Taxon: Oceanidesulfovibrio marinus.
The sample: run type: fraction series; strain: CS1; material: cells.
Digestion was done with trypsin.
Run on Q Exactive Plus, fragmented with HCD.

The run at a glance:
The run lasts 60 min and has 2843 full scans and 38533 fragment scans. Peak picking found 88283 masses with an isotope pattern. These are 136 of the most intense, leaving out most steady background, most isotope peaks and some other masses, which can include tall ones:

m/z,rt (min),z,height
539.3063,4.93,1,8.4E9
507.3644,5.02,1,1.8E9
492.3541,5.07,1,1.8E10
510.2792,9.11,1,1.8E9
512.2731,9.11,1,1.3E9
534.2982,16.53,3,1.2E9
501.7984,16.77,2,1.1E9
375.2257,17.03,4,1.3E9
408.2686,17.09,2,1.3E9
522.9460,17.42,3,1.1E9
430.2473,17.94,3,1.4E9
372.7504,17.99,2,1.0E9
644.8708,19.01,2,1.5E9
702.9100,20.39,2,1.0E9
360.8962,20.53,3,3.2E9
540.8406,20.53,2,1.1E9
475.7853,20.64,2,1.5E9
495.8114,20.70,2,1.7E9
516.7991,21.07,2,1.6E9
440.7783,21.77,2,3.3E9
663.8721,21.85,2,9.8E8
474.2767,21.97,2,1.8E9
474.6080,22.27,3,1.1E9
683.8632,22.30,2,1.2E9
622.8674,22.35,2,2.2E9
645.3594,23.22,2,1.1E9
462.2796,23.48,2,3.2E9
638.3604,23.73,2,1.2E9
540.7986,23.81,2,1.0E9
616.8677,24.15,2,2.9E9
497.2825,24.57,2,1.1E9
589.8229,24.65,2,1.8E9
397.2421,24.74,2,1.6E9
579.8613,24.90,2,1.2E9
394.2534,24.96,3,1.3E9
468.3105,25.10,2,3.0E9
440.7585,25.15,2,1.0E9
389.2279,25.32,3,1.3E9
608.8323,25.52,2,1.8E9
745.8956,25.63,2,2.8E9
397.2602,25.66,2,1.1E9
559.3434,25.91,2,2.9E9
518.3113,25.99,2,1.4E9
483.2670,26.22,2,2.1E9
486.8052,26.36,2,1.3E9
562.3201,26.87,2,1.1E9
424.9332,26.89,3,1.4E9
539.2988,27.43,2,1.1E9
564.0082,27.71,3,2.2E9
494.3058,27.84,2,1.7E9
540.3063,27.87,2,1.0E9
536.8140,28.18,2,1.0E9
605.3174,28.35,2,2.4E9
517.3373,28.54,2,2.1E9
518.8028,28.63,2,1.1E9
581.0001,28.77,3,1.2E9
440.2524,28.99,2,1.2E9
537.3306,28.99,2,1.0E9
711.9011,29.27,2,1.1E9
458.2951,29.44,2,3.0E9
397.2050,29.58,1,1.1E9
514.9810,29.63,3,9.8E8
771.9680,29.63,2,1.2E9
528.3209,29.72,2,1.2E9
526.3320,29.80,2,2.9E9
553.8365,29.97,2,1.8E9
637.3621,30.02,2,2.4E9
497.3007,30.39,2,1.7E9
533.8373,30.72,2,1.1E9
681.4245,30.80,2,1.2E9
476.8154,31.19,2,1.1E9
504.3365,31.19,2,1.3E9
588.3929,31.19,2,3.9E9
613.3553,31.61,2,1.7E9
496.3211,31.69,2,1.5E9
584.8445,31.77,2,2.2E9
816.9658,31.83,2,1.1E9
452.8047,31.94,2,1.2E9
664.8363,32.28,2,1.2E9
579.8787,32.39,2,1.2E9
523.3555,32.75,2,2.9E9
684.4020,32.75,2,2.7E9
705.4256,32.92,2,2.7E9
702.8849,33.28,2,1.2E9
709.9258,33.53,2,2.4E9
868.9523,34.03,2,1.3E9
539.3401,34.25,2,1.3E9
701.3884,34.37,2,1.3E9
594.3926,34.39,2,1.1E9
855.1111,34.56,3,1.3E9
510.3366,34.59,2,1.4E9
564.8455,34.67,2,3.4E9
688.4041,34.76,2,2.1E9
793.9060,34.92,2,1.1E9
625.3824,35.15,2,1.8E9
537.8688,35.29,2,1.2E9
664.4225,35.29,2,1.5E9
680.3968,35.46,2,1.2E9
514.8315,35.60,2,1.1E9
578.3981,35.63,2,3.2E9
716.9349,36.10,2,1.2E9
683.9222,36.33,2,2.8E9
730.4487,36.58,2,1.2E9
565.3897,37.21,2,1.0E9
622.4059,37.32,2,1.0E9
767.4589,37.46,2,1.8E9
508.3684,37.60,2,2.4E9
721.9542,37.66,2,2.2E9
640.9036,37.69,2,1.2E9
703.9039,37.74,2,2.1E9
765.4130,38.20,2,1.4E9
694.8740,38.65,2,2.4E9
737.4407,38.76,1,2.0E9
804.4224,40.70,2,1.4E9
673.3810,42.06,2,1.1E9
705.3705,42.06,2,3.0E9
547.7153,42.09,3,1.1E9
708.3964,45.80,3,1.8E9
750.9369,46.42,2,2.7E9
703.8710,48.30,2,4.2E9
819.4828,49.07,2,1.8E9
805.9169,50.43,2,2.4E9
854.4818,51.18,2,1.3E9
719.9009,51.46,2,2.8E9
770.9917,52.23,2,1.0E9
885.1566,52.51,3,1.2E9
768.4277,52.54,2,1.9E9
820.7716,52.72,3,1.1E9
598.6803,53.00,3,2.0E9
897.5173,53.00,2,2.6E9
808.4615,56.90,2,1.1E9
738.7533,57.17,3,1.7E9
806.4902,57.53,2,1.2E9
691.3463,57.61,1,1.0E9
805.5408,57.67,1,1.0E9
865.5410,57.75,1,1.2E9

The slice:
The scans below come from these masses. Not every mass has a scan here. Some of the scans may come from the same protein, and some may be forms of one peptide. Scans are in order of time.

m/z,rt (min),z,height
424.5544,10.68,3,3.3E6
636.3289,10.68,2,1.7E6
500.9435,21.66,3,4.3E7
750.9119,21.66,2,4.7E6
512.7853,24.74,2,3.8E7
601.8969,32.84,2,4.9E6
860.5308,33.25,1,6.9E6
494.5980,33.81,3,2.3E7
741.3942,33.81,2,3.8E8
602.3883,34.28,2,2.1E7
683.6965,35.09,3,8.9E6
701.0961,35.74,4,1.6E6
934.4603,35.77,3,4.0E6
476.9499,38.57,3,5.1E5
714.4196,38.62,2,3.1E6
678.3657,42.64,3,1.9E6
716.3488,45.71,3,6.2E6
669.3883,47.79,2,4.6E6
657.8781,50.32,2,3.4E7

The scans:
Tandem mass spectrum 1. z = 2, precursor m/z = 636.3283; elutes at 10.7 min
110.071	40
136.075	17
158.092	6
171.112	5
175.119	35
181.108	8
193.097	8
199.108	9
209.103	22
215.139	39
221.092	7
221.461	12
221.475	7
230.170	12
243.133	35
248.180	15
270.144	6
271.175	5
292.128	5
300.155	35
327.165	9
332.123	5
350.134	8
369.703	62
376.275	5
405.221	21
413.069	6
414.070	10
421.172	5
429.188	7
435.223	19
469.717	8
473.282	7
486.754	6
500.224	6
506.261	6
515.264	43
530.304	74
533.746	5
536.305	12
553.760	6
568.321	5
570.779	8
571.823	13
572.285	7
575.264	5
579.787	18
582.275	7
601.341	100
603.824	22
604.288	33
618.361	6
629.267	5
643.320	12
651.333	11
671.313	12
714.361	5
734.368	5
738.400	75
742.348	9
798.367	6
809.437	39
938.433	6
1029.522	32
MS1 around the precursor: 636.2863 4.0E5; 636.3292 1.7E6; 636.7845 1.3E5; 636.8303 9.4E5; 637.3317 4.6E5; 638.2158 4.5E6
Explained peaks: 110.071 -> imm(H) | 136.075 -> imm(Y) | 158.092 -> y1-NH3 | 175.119 -> y1 | 181.108 -> int AH-CO | 193.097 -> int GY-CO | 209.103 -> int AH | 215.139 -> a2 | 221.092 -> int GY | 243.133 -> b2 | 271.175 -> y2-NH3 | 292.128 -> int GYA | 300.155 -> b3 | 332.123 -> int EGY-H2O | 350.134 -> int EGY | 369.703 -> y8(2+) | 405.221 -> y9(2+) | 421.172 -> int EGYA | 429.188 -> int GYAH | 473.282 -> y5 | 486.754 -> y10(2+) | 515.264 -> y11(2+) | 530.304 -> y6 | 570.779 -> y12-H2O(2+) | 579.787 -> y12(2+) | 601.341 -> y7 | 643.320 -> a6 | 671.313 -> b6 | 714.361 -> a7 | 738.400 -> y8 | 742.348 -> b7 | 809.437 -> y9 | 1029.522 -> y11
What it could be:
* LEGYAHAGGGALR - confident, 99%
Source protein: HU family DNA-binding protein (DQK91_09315, A0A6P1ZGJ5)

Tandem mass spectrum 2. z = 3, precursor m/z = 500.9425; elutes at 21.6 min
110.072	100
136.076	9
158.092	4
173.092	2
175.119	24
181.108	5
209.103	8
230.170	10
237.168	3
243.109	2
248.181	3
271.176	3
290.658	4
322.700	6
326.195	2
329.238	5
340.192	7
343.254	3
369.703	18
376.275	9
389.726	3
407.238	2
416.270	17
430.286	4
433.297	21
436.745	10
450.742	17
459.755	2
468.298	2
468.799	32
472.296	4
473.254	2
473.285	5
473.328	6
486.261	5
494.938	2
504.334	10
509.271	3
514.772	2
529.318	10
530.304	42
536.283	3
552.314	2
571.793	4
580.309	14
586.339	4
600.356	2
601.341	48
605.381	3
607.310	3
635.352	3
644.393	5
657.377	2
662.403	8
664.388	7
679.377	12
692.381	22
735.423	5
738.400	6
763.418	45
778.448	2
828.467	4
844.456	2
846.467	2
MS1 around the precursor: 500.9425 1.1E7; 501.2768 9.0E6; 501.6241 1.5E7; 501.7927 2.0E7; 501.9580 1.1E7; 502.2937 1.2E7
Relative to scan 1, the neutral mass is about 229.16 Da heavier. Shared peaks include scan 1's y1, y5, y6, y7, y8 and y8(2+). Shifted by that mass: scan 1's b2 to 472.296, b3 to 529.318.
Explained peaks: 110.072 -> imm(H) | 136.076 -> imm(Y) | 158.092 -> y1-NH3 | 175.119 -> y1 | 181.108 -> int AH-CO | 209.103 -> int AH | 230.170 -> whole tag | 243.109 -> int AGGG | 271.176 -> y2-NH3 | 343.254 -> b1 | 369.703 -> y8(2+) | 450.742 -> b6(2+) | 472.296 -> b2 | 473.285 -> y5 | 486.261 -> b7(2+) | 494.938 -> precursor-H2O(3+) | 514.772 -> b8(2+) | 529.318 -> b3 | 530.304 -> y6 | 571.793 -> b10(2+) | 601.341 -> y7 | 607.310 -> b11(2+) | 664.388 -> a4 | 692.381 -> b4 | 735.423 -> a5 | 738.400 -> y8 | 763.418 -> b5
What it could be:
* [TMT6plex]-LEGYAHAGGGALR - confident, 99%
Source protein: HU family DNA-binding protein (DQK91_09315, A0A6P1ZGJ5)

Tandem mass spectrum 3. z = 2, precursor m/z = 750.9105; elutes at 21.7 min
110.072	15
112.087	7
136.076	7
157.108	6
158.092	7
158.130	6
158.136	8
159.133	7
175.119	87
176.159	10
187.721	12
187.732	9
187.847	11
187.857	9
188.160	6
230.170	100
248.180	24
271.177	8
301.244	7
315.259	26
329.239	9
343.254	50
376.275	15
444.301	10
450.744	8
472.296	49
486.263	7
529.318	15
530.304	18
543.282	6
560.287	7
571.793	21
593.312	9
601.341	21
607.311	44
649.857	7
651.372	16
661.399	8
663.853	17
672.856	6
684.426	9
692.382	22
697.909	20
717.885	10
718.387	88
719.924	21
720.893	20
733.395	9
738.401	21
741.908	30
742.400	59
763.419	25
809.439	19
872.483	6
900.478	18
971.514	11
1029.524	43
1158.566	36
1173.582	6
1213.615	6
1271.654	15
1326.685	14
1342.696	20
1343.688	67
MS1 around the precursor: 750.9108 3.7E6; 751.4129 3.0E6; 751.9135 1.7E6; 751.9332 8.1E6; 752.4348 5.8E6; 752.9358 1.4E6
Same neutral mass as scan 2, at another charge and at about the same time. Recurring here: that scan's b6(2+), b7(2+), b10(2+), b11(2+), y1, y6, y7 and y8.
Explained peaks: 110.072 -> imm(H) | 112.087 -> imm(R-NH3) | 136.076 -> imm(Y) | 157.108 -> y1-H2O | 158.092 -> y1-NH3 | 175.119 -> y1 | 230.170 -> whole tag | 271.177 -> y2-NH3 | 315.259 -> a1 | 343.254 -> b1 | 444.301 -> a2 | 450.744 -> b6(2+) | 472.296 -> b2 | 486.263 -> b7(2+) | 529.318 -> b3 | 530.304 -> y6 | 543.282 -> b9(2+) | 571.793 -> b10(2+) | 601.341 -> y7 | 607.311 -> b11(2+) | 663.853 -> b12(2+) | 692.382 -> b4 | 738.401 -> y8 | 741.908 -> precursor-H2O(2+) | 742.400 -> precursor-NH3(2+) | 763.419 -> b5 | 809.439 -> y9 | 872.483 -> a6 | 900.478 -> b6 | 971.514 -> b7 | 1029.524 -> y11 | 1158.566 -> y12 | 1213.615 -> b11
What it could be:
* [TMT6plex]-LEGYAHAGGGALR - confident, 99%
Source protein: HU family DNA-binding protein (DQK91_09315, A0A6P1ZGJ5)

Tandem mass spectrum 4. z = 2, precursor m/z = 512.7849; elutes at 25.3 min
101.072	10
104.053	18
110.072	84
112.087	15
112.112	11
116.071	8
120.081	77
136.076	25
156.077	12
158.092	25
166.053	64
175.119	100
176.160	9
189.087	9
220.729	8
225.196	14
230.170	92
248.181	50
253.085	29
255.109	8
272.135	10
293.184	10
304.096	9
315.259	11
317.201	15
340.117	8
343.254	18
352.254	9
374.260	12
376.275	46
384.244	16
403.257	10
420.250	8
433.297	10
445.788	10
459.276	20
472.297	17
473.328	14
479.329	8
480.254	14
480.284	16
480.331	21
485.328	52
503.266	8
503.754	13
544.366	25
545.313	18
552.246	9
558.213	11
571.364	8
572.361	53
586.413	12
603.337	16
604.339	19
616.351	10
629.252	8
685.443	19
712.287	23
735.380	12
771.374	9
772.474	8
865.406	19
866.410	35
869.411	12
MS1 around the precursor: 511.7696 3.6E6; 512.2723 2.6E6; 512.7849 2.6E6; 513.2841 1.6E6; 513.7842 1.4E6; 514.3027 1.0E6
Explained peaks: 112.087 -> imm(R-NH3) | 120.081 -> imm(F) | 158.092 -> y1-NH3 | 175.119 -> y1 | 230.170 -> whole tag | 315.259 -> a1 | 343.254 -> b1 | 480.254 -> y4 | 545.313 -> b3 | 616.351 -> b4
What it could be:
* [TMT6plex]-ISDAFSR - tentative, 55%
Source protein: MFS transporter (DQK91_01130, A0A6P1ZMK0), if the peptide is right

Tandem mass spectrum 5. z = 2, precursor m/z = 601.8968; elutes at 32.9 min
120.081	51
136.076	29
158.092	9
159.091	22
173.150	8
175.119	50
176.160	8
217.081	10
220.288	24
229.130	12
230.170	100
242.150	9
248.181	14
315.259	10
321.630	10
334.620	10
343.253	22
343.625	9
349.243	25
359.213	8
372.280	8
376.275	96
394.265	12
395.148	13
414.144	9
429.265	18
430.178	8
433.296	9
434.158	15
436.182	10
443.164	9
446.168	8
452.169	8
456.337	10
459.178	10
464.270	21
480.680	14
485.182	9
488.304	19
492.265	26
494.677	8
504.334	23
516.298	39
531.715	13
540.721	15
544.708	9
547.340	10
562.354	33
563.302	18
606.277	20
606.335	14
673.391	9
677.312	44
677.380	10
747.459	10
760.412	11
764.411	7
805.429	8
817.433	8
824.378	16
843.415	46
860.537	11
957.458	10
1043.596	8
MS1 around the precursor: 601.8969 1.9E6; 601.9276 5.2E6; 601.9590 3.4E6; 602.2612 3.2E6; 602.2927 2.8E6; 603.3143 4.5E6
Explained peaks: 230.170 -> whole tag | 315.259 -> a1 | 343.253 -> b1 | 376.275 -> y1 | 433.296 -> y2 | 456.337 -> b2 | 547.340 -> y3 | 747.459 -> y5 | 860.537 -> y6
What it could be:
* [TMT6plex]-ILTVNGK[TMT6plex] - confident, 98%
Source protein: Zinc metalloprotease (rseP, A0A6P1ZPC7)

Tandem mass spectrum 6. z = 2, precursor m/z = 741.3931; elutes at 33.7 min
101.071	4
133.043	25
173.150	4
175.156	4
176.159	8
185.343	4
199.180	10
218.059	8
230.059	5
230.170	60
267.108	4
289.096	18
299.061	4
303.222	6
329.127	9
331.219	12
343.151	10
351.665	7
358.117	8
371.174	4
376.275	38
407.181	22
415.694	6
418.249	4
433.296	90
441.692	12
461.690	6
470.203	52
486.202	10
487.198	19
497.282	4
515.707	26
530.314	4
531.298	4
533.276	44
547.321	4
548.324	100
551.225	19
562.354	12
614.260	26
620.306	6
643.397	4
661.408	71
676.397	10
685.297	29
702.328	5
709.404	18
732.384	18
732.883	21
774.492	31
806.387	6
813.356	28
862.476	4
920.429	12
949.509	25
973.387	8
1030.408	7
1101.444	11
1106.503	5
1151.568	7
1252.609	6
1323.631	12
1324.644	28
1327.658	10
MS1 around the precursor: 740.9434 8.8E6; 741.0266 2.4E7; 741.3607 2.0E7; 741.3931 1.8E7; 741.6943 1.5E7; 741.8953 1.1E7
Explained peaks: 230.170 -> whole tag | 303.222 -> a1 | 331.219 -> b1 | 376.275 -> y1 | 418.249 -> b2 | 533.276 -> b3 | 562.354 -> y2 | 620.306 -> b4 | 676.397 -> y3 | 732.384 -> precursor-H2O(2+) | 732.883 -> precursor-NH3(2+) | 806.387 -> b5 | 862.476 -> y4 | 920.429 -> b6 | 949.509 -> y5 | 1106.503 -> b7 | 1151.568 -> y7
What it could be:
* [TMT6plex]-TSDSWNWK[TMT6plex] - confident, 99%
Source protein: HU family DNA-binding protein (DQK91_09315, A0A6P1ZGJ5)

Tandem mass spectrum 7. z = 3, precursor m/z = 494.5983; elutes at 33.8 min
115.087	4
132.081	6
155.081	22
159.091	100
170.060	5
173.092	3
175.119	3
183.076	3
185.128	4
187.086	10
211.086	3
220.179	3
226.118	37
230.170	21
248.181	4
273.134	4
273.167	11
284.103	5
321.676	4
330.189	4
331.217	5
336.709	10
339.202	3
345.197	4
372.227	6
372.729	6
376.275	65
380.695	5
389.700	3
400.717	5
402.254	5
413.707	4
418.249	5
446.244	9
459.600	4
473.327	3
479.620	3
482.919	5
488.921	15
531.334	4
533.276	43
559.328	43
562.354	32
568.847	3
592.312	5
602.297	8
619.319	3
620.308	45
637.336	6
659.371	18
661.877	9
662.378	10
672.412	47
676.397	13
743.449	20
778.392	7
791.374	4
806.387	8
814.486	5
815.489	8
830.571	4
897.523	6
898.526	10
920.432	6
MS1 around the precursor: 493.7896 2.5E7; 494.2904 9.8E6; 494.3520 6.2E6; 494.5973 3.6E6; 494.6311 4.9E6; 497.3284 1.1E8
The same neutral mass as scan 6, at another charge and at about the same time. Shared peaks include scan 6's b2, b3, b4, b5, b6, y1, y2 and y3.
Explained peaks: 159.091 -> imm(W) | 230.170 -> whole tag | 273.167 -> y2-NH3(2+) | 330.189 -> y3-NH3(2+) | 331.217 -> b1 | 376.275 -> y1 | 418.249 -> b2 | 488.921 -> precursor-NH3(3+) | 533.276 -> b3 | 562.354 -> y2 | 592.312 -> a4 | 602.297 -> b4-H2O | 620.308 -> b4 | 659.371 -> y3-NH3 | 676.397 -> y3 | 778.392 -> a5 | 806.387 -> b5 | 920.432 -> b6
What it could be:
* [TMT6plex]-TSDSWNWK[TMT6plex] - confident, 99%
Source protein: HU family DNA-binding protein (DQK91_09315, A0A6P1ZGJ5)

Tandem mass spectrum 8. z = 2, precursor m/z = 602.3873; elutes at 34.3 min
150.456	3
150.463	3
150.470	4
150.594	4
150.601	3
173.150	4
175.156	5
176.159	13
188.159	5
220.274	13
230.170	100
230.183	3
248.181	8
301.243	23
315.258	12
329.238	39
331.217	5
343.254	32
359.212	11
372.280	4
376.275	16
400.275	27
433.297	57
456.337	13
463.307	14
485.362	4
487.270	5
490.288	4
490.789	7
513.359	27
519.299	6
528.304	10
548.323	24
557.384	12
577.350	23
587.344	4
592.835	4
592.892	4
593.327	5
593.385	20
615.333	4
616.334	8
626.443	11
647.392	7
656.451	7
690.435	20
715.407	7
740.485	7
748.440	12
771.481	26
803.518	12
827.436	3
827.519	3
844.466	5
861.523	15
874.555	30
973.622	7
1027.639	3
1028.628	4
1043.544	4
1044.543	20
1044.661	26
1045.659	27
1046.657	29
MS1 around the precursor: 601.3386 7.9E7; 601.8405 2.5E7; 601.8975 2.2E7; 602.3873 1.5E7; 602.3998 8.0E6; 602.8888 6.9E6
Against scan 5, the neutral mass is about 0.98 Da heavier. The peaks in common include scan 5's b1, b2, y1 and y2. Moved by the same mass: that scan's y3 to 548.323, y5 to 748.440, y6 to 861.523.
Explained peaks: 230.170 -> whole tag | 315.258 -> a1 | 343.254 -> b1 | 376.275 -> y1 | 433.297 -> y2 | 456.337 -> b2 | 548.323 -> y3 | 557.384 -> b3 | 593.385 -> precursor-H2O(2+) | 647.392 -> y4 | 656.451 -> b4 | 748.440 -> y5 | 771.481 -> b5 | 861.523 -> y6
What it could be:
* [TMT6plex]-ILTVN[Deamidated]GK[TMT6plex] - confident, 99%
Source protein: Zinc metalloprotease (rseP, A0A6P1ZPC7)

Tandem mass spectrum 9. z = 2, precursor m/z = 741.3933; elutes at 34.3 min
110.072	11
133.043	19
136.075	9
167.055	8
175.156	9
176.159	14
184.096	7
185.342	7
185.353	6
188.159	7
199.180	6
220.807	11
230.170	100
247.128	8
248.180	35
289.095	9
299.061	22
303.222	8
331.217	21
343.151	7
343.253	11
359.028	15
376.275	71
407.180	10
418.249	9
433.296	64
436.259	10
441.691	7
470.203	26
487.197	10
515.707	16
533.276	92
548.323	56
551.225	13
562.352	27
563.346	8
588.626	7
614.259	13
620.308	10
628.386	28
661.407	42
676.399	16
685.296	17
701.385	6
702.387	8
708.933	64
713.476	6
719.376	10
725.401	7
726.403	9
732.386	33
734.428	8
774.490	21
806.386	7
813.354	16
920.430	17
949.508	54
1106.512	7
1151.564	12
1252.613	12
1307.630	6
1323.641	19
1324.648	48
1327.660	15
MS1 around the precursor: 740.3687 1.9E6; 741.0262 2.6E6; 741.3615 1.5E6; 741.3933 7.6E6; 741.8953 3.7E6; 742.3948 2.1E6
The same precursor as scan 6. Shared peaks include scan 6's b5, b6, b7, y1, y2, y3, y5 and y7.
Explained peaks: 230.170 -> whole tag | 303.222 -> a1 | 331.217 -> b1 | 376.275 -> y1 | 418.249 -> b2 | 533.276 -> b3 | 562.352 -> y2 | 620.308 -> b4 | 676.399 -> y3 | 732.386 -> precursor-H2O(2+) | 806.386 -> b5 | 920.430 -> b6 | 949.508 -> y5 | 1106.512 -> b7 | 1151.564 -> y7
What it could be:
* [TMT6plex]-TSDSWNWK[TMT6plex] - confident, 99%
Source protein: HU family DNA-binding protein (DQK91_09315, A0A6P1ZGJ5)

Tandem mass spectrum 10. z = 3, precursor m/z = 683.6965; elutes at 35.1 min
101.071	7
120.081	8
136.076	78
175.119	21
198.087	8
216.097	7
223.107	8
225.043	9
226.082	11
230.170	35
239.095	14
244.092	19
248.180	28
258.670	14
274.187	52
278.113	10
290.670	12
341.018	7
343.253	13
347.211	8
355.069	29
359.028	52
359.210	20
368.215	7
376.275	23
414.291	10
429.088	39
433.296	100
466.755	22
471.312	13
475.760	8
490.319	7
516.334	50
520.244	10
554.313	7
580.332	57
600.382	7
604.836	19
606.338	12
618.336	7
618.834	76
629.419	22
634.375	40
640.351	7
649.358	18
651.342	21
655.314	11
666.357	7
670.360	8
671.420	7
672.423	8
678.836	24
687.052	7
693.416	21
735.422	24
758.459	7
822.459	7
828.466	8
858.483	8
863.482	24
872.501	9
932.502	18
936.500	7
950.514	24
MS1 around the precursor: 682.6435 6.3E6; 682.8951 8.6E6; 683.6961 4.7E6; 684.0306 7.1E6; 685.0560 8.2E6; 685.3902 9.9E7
Explained peaks: 101.071 -> imm(Q) | 136.076 -> imm(Y) | 230.170 -> whole tag | 258.670 -> y3-CH4SO(2+) | 290.670 -> y3(2+) | 343.253 -> b1 | 347.211 -> y4(2+) | 376.275 -> y1 | 414.291 -> b2 | 433.296 -> y2 | 471.312 -> b3 | 516.334 -> y3-CH4SO | 580.332 -> y3 | 629.419 -> y4-CH4SO | 634.375 -> b4 | 693.416 -> y4 | 735.422 -> b5 | 758.459 -> y5-CH4SO | 822.459 -> y5 | 863.482 -> b6 | 872.501 -> y6-CH4SO | 932.502 -> b7-H2O | 936.500 -> y6 | 950.514 -> b7
What it could be:
* [TMT6plex]-IAGYTQSYNELM[Oxidation]GK[TMT6plex] - confident, 99%
Source protein: HU family DNA-binding protein (DQK91_09315, A0A6P1ZGJ5)

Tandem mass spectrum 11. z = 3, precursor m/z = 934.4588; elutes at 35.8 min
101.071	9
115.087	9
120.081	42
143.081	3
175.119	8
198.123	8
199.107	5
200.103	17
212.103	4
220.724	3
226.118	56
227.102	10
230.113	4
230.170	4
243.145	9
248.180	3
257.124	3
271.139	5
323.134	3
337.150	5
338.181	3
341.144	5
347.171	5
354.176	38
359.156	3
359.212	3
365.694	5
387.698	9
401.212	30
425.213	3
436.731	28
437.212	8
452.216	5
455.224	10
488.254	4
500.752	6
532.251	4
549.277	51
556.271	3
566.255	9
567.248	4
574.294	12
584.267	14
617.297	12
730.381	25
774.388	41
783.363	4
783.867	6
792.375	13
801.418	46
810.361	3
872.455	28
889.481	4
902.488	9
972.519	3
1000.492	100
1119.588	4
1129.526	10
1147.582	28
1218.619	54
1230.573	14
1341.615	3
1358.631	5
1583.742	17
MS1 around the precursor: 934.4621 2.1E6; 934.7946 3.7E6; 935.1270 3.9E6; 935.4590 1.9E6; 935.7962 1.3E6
Explained peaks: 101.071 -> imm(Q) | 115.087 -> int AA-CO | 120.081 -> imm(F) | 143.081 -> int AA | 175.119 -> y1 | 198.123 -> int PQ-CO | 199.107 -> int EP-CO | 200.103 -> int AQ | 212.103 -> int PGG | 226.118 -> int PQ | 227.102 -> int EP | 230.113 -> int QT | 230.170 -> whole tag | 257.124 -> int QQ | 271.139 -> int AAQ | 338.181 -> y2 | 341.144 -> int QTE-H2O | 347.171 -> int AQF | 354.176 -> int PQQ | 359.156 -> int QTE | 359.212 -> b1 | 387.698 -> y7(2+) | 425.213 -> int APQQ | 437.212 -> int PQPGG | 452.216 -> y8(2+) | 455.224 -> int PQQT | 488.254 -> b2 | 532.251 -> y5-NH3 | 549.277 -> y5 | 584.267 -> int PQQTE | 617.297 -> b3 | 730.381 -> b4 | 774.388 -> y7 | 783.363 -> y14-H2O(2+) | 783.867 -> y14-NH3(2+) | 792.375 -> y14(2+) | 801.418 -> b5 | 872.455 -> b6 | 1000.492 -> y9 | 1119.588 -> a8 | 1129.526 -> y10 | 1147.582 -> b8 | 1218.619 -> b9 | 1230.573 -> y11 | 1341.615 -> y12-NH3 | 1358.631 -> y12 | 1583.742 -> y14
What it could be:
* [TMT6plex]-EEELAAQFAPQQTEPEPQPGGYR - confident, 99%
Source protein: Uncharacterized protein (E8L03_00325, A0ABX6NA38)

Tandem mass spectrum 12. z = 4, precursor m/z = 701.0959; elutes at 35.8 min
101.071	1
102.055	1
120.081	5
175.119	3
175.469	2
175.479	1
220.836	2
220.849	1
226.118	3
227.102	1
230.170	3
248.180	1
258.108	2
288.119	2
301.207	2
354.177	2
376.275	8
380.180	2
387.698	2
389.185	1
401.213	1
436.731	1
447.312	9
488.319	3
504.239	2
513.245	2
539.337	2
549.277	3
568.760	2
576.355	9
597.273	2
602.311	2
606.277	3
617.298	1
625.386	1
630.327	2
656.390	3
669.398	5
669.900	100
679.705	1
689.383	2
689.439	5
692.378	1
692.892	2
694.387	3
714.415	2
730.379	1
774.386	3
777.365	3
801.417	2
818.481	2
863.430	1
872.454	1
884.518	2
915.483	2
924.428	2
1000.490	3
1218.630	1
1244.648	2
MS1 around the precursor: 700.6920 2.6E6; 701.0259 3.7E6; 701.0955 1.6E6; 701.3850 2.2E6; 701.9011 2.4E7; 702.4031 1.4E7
Same neutral mass as scan 11, at another charge and at about the same time. The peaks in common include scan 11's b5, b6, b9, y1, y5, y7, y7(2+) and y9.
Explained peaks: 101.071 -> imm(Q) | 102.055 -> imm(E) | 120.081 -> imm(F) | 175.119 -> y1 | 230.170 -> whole tag | 387.698 -> y7(2+) | 549.277 -> y5 | 617.298 -> b3 | 730.379 -> b4 | 774.386 -> y7 | 801.417 -> b5 | 872.454 -> b6 | 1000.490 -> y9 | 1218.630 -> b9
What it could be:
* [TMT6plex]-EEELAAQFAPQQTEPEPQPGGYR - fairly confident, 90%
Source protein: Uncharacterized protein (E8L03_00325, A0ABX6NA38)
Likely co-fragmented peptide: [TMT6plex]-SPSEM[Oxidation]FTEGAEIEAK[TMT6plex], charge 3, m/z 700.69; its peaks: 376.275 -> y1 | 447.312 -> y2 | 576.355 -> y3 | 630.327 -> b4 | 689.439 -> y4 | 777.365 -> b5 | 818.481 -> y5 | 924.428 -> b6

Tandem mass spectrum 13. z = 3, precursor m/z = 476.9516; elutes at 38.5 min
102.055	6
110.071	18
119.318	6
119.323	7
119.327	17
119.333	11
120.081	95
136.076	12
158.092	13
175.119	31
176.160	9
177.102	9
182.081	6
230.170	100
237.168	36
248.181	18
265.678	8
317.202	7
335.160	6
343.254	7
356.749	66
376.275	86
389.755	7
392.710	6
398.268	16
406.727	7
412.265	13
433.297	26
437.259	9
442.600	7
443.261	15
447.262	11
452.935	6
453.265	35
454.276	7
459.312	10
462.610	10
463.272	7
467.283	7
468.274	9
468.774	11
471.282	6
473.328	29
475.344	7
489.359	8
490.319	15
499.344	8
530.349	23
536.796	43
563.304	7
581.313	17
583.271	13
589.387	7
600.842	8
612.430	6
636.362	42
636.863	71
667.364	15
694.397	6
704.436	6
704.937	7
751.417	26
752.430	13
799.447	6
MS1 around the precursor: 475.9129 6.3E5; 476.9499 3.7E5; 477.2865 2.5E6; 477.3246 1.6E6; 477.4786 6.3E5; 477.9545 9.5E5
Explained peaks: 120.081 -> imm(F) | 136.076 -> imm(Y) | 230.170 -> whole tag | 237.168 -> y2(2+) | 265.678 -> y3(2+) | 376.275 -> y1 | 473.328 -> y2 | 530.349 -> y3 | 563.304 -> b3-H2O | 581.313 -> b3 | 694.397 -> b4 | 751.417 -> b5
What it could be:
* [TMT6plex]-TYSLGFGPK[TMT6plex] at M+1 - confident, 98%
Source protein: Zinc metalloprotease (rseP, A0A6P1ZPC7)

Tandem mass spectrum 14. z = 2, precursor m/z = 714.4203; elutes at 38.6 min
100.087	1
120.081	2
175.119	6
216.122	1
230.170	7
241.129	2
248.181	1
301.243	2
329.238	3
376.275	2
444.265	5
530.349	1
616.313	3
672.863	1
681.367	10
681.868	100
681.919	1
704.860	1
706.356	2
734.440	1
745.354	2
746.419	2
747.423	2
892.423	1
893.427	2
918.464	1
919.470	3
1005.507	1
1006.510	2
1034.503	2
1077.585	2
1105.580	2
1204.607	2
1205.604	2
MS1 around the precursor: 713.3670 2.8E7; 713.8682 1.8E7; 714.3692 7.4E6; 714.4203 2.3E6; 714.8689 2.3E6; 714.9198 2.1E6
Explained peaks: 120.081 -> imm(F) | 230.170 -> whole tag | 376.275 -> y1 | 530.349 -> y3 | 734.440 -> y5
What it could be:
* [TMT6plex]-TYSLGFGPK[TMT6plex] - fairly confident, 90%
Source protein: Zinc metalloprotease (rseP, A0A6P1ZPC7)
Likely co-fragmented peptide: [TMT6plex]-VDGDEFLVM[Oxidation]R, charge 2, m/z 713.37; its peaks: 175.119 -> y1 | 444.265 -> b2 | 616.313 -> b4 | 745.354 -> b5 | 892.423 -> b6 | 1005.507 -> b7

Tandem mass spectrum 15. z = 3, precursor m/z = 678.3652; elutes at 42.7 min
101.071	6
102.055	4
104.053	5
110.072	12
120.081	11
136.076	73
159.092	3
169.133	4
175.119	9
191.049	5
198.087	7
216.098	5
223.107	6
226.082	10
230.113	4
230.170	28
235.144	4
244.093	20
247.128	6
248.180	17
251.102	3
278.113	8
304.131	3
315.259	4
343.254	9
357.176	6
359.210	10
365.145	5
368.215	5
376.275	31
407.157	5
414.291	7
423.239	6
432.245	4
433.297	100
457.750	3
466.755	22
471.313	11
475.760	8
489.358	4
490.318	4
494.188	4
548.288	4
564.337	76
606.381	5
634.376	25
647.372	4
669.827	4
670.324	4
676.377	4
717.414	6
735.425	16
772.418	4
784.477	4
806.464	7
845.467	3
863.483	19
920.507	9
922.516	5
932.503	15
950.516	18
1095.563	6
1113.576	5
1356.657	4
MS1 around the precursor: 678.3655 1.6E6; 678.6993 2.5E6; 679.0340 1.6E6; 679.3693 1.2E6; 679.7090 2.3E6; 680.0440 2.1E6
Compared with scan 10, this peptide measures about 15.99 Da lighter. Recurring here: that scan's b2, b3, b4, b5, b6, b7, y1 and y2. Shifted by that mass: scan 10's y3 to 564.337, y5 to 806.464, y6 to 920.507.
Explained peaks: 101.071 -> imm(Q) | 102.055 -> imm(E) | 104.053 -> imm(M) | 136.076 -> imm(Y) | 198.087 -> int QS-H2O | 216.098 -> int QS | 223.107 -> int SY-CO | 226.082 -> int NE-H2O | 230.113 -> int TQ | 230.170 -> whole tag | 244.093 -> int NE | 251.102 -> int SY | 278.113 -> int YN | 315.259 -> a1 | 343.254 -> b1 | 357.176 -> int NEL | 365.145 -> int SYN | 376.275 -> y1 | 407.157 -> int YNE | 414.291 -> b2 | 433.297 -> y2 | 471.313 -> b3 | 494.188 -> int SYNE | 564.337 -> y3 | 606.381 -> a4 | 634.376 -> b4 | 717.414 -> b5-H2O | 735.425 -> b5 | 806.464 -> y5 | 845.467 -> b6-H2O | 863.483 -> b6 | 920.507 -> y6 | 922.516 -> a7 | 932.503 -> b7-H2O | 950.516 -> b7 | 1095.563 -> b8-H2O | 1113.576 -> b8 | 1356.657 -> b10
What it could be:
* [TMT6plex]-IAGYTQSYNELMGK[TMT6plex] - confident, 99%
Source protein: HU family DNA-binding protein (DQK91_09315, A0A6P1ZGJ5)

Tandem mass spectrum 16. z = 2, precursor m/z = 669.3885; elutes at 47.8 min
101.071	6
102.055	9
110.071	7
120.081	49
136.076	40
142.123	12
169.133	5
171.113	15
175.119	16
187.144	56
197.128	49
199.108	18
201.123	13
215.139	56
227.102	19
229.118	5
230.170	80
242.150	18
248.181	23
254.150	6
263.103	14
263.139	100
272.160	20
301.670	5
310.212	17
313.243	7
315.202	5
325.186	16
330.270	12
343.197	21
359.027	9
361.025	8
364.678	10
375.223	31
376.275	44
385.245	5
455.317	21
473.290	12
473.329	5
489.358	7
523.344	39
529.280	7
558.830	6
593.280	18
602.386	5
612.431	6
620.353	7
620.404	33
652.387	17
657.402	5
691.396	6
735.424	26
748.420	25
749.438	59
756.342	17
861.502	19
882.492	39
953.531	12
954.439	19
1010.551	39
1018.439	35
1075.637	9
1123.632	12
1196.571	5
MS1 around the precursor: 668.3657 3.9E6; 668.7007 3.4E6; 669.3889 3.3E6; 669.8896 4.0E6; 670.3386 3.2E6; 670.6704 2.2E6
Explained peaks: 120.081 -> imm(F) | 187.144 -> a2 | 197.128 -> b2-H2O | 215.139 -> b2 | 230.170 -> whole tag | 242.150 -> int LGA | 254.150 -> int TLG-H2O | 263.139 -> y2 | 272.160 -> int TLG | 310.212 -> b3-H2O | 343.197 -> int TLGA | 385.245 -> b4 | 602.386 -> y3-H2O | 691.396 -> int AFDK[TMT6plex] | 735.424 -> y4 | 882.492 -> y5 | 953.531 -> y6 | 1010.551 -> y7 | 1075.637 -> b8 | 1123.632 -> y8
What it could be:
* ITLGAFDK[TMT6plex]PF - confident, 99%
Source protein: Uncharacterized protein (E8L03_00325, A0ABX6NA38)

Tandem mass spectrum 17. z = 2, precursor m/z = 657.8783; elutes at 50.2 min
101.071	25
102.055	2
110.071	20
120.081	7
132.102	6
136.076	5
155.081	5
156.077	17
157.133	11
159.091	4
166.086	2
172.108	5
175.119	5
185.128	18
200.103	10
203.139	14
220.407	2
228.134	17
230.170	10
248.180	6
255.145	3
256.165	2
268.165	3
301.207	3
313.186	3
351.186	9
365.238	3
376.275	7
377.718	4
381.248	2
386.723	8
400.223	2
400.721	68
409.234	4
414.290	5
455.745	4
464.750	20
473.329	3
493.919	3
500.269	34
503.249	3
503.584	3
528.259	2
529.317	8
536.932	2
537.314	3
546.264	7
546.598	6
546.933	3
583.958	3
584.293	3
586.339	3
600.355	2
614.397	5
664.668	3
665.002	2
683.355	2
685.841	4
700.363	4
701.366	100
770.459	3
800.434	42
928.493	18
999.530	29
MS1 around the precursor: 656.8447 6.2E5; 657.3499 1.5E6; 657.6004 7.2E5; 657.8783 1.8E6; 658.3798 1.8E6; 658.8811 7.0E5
Explained peaks: 101.071 -> imm(Q) | 132.102 -> y1 | 185.128 -> y2-H2O | 203.139 -> y2 | 230.170 -> whole tag | 256.165 -> int ALA | 301.207 -> b1 | 313.186 -> int QAL | 414.290 -> b2 | 529.317 -> b3 | 586.339 -> b4 | 683.355 -> b5-H2O | 701.366 -> b5 | 800.434 -> b6 | 928.493 -> b7 | 999.530 -> b8
What it could be:
* [TMT6plex]-ALDGDVQALAL - confident, 99%
Source protein: Uncharacterized protein (E8L03_00325, A0ABX6NA38)

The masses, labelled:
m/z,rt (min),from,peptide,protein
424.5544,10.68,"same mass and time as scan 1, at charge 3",LEGYAHAGGGALR,HU family DNA-binding protein (A0A6P1ZGJ5)
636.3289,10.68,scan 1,LEGYAHAGGGALR,HU family DNA-binding protein (A0A6P1ZGJ5)
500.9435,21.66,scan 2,[TMT6plex]-LEGYAHAGGGALR,HU family DNA-binding protein (A0A6P1ZGJ5)
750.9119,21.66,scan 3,[TMT6plex]-LEGYAHAGGGALR,HU family DNA-binding protein (A0A6P1ZGJ5)
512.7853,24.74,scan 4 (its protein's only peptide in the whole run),[TMT6plex]-ISDAFSR (uncertain),"MFS transporter (A0A6P1ZMK0), if the peptide is right (rests on one peptide)"
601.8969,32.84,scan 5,[TMT6plex]-ILTVNGK[TMT6plex],rseP
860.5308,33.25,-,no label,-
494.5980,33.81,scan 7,[TMT6plex]-TSDSWNWK[TMT6plex],HU family DNA-binding protein (A0A6P1ZGJ5)
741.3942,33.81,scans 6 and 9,[TMT6plex]-TSDSWNWK[TMT6plex],HU family DNA-binding protein (A0A6P1ZGJ5)
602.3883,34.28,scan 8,[TMT6plex]-ILTVN[Deamidated]GK[TMT6plex],rseP
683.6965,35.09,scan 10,[TMT6plex]-IAGYTQSYNELM[Oxidation]GK[TMT6plex],HU family DNA-binding protein (A0A6P1ZGJ5)
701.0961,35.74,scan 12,[TMT6plex]-EEELAAQFAPQQTEPEPQPGGYR,Uncharacterized protein (A0ABX6NA38)
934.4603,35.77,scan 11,[TMT6plex]-EEELAAQFAPQQTEPEPQPGGYR,Uncharacterized protein (A0ABX6NA38)
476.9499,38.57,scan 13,[TMT6plex]-TYSLGFGPK[TMT6plex] at M+1,rseP
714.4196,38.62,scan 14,[TMT6plex]-TYSLGFGPK[TMT6plex],rseP
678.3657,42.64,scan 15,[TMT6plex]-IAGYTQSYNELMGK[TMT6plex],HU family DNA-binding protein (A0A6P1ZGJ5)
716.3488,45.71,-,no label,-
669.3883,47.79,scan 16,ITLGAFDK[TMT6plex]PF,Uncharacterized protein (A0ABX6NA38)
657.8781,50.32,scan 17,[TMT6plex]-ALDGDVQALAL,Uncharacterized protein (A0ABX6NA38)

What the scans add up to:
- Scans 1, 2, 3, 6, 7, 9, 10 and 15: 3 peptides of HU family DNA-binding protein (DQK91_09315, A0A6P1ZGJ5). These scans cover residues 92-99 and 134-160 of its 184 residues.
- Scans 5, 8, 13 and 14: 2 peptides of Zinc metalloprotease (rseP, A0A6P1ZPC7). These scans cover residues 35-43 and 149-155 of its 356 residues.
- Scans 11, 12, 16 and 17: 3 peptides of Uncharacterized protein (E8L03_00325, A0ABX6NA38). These scans cover residues 395-417, 505-515 and 601-610 of its 610 residues.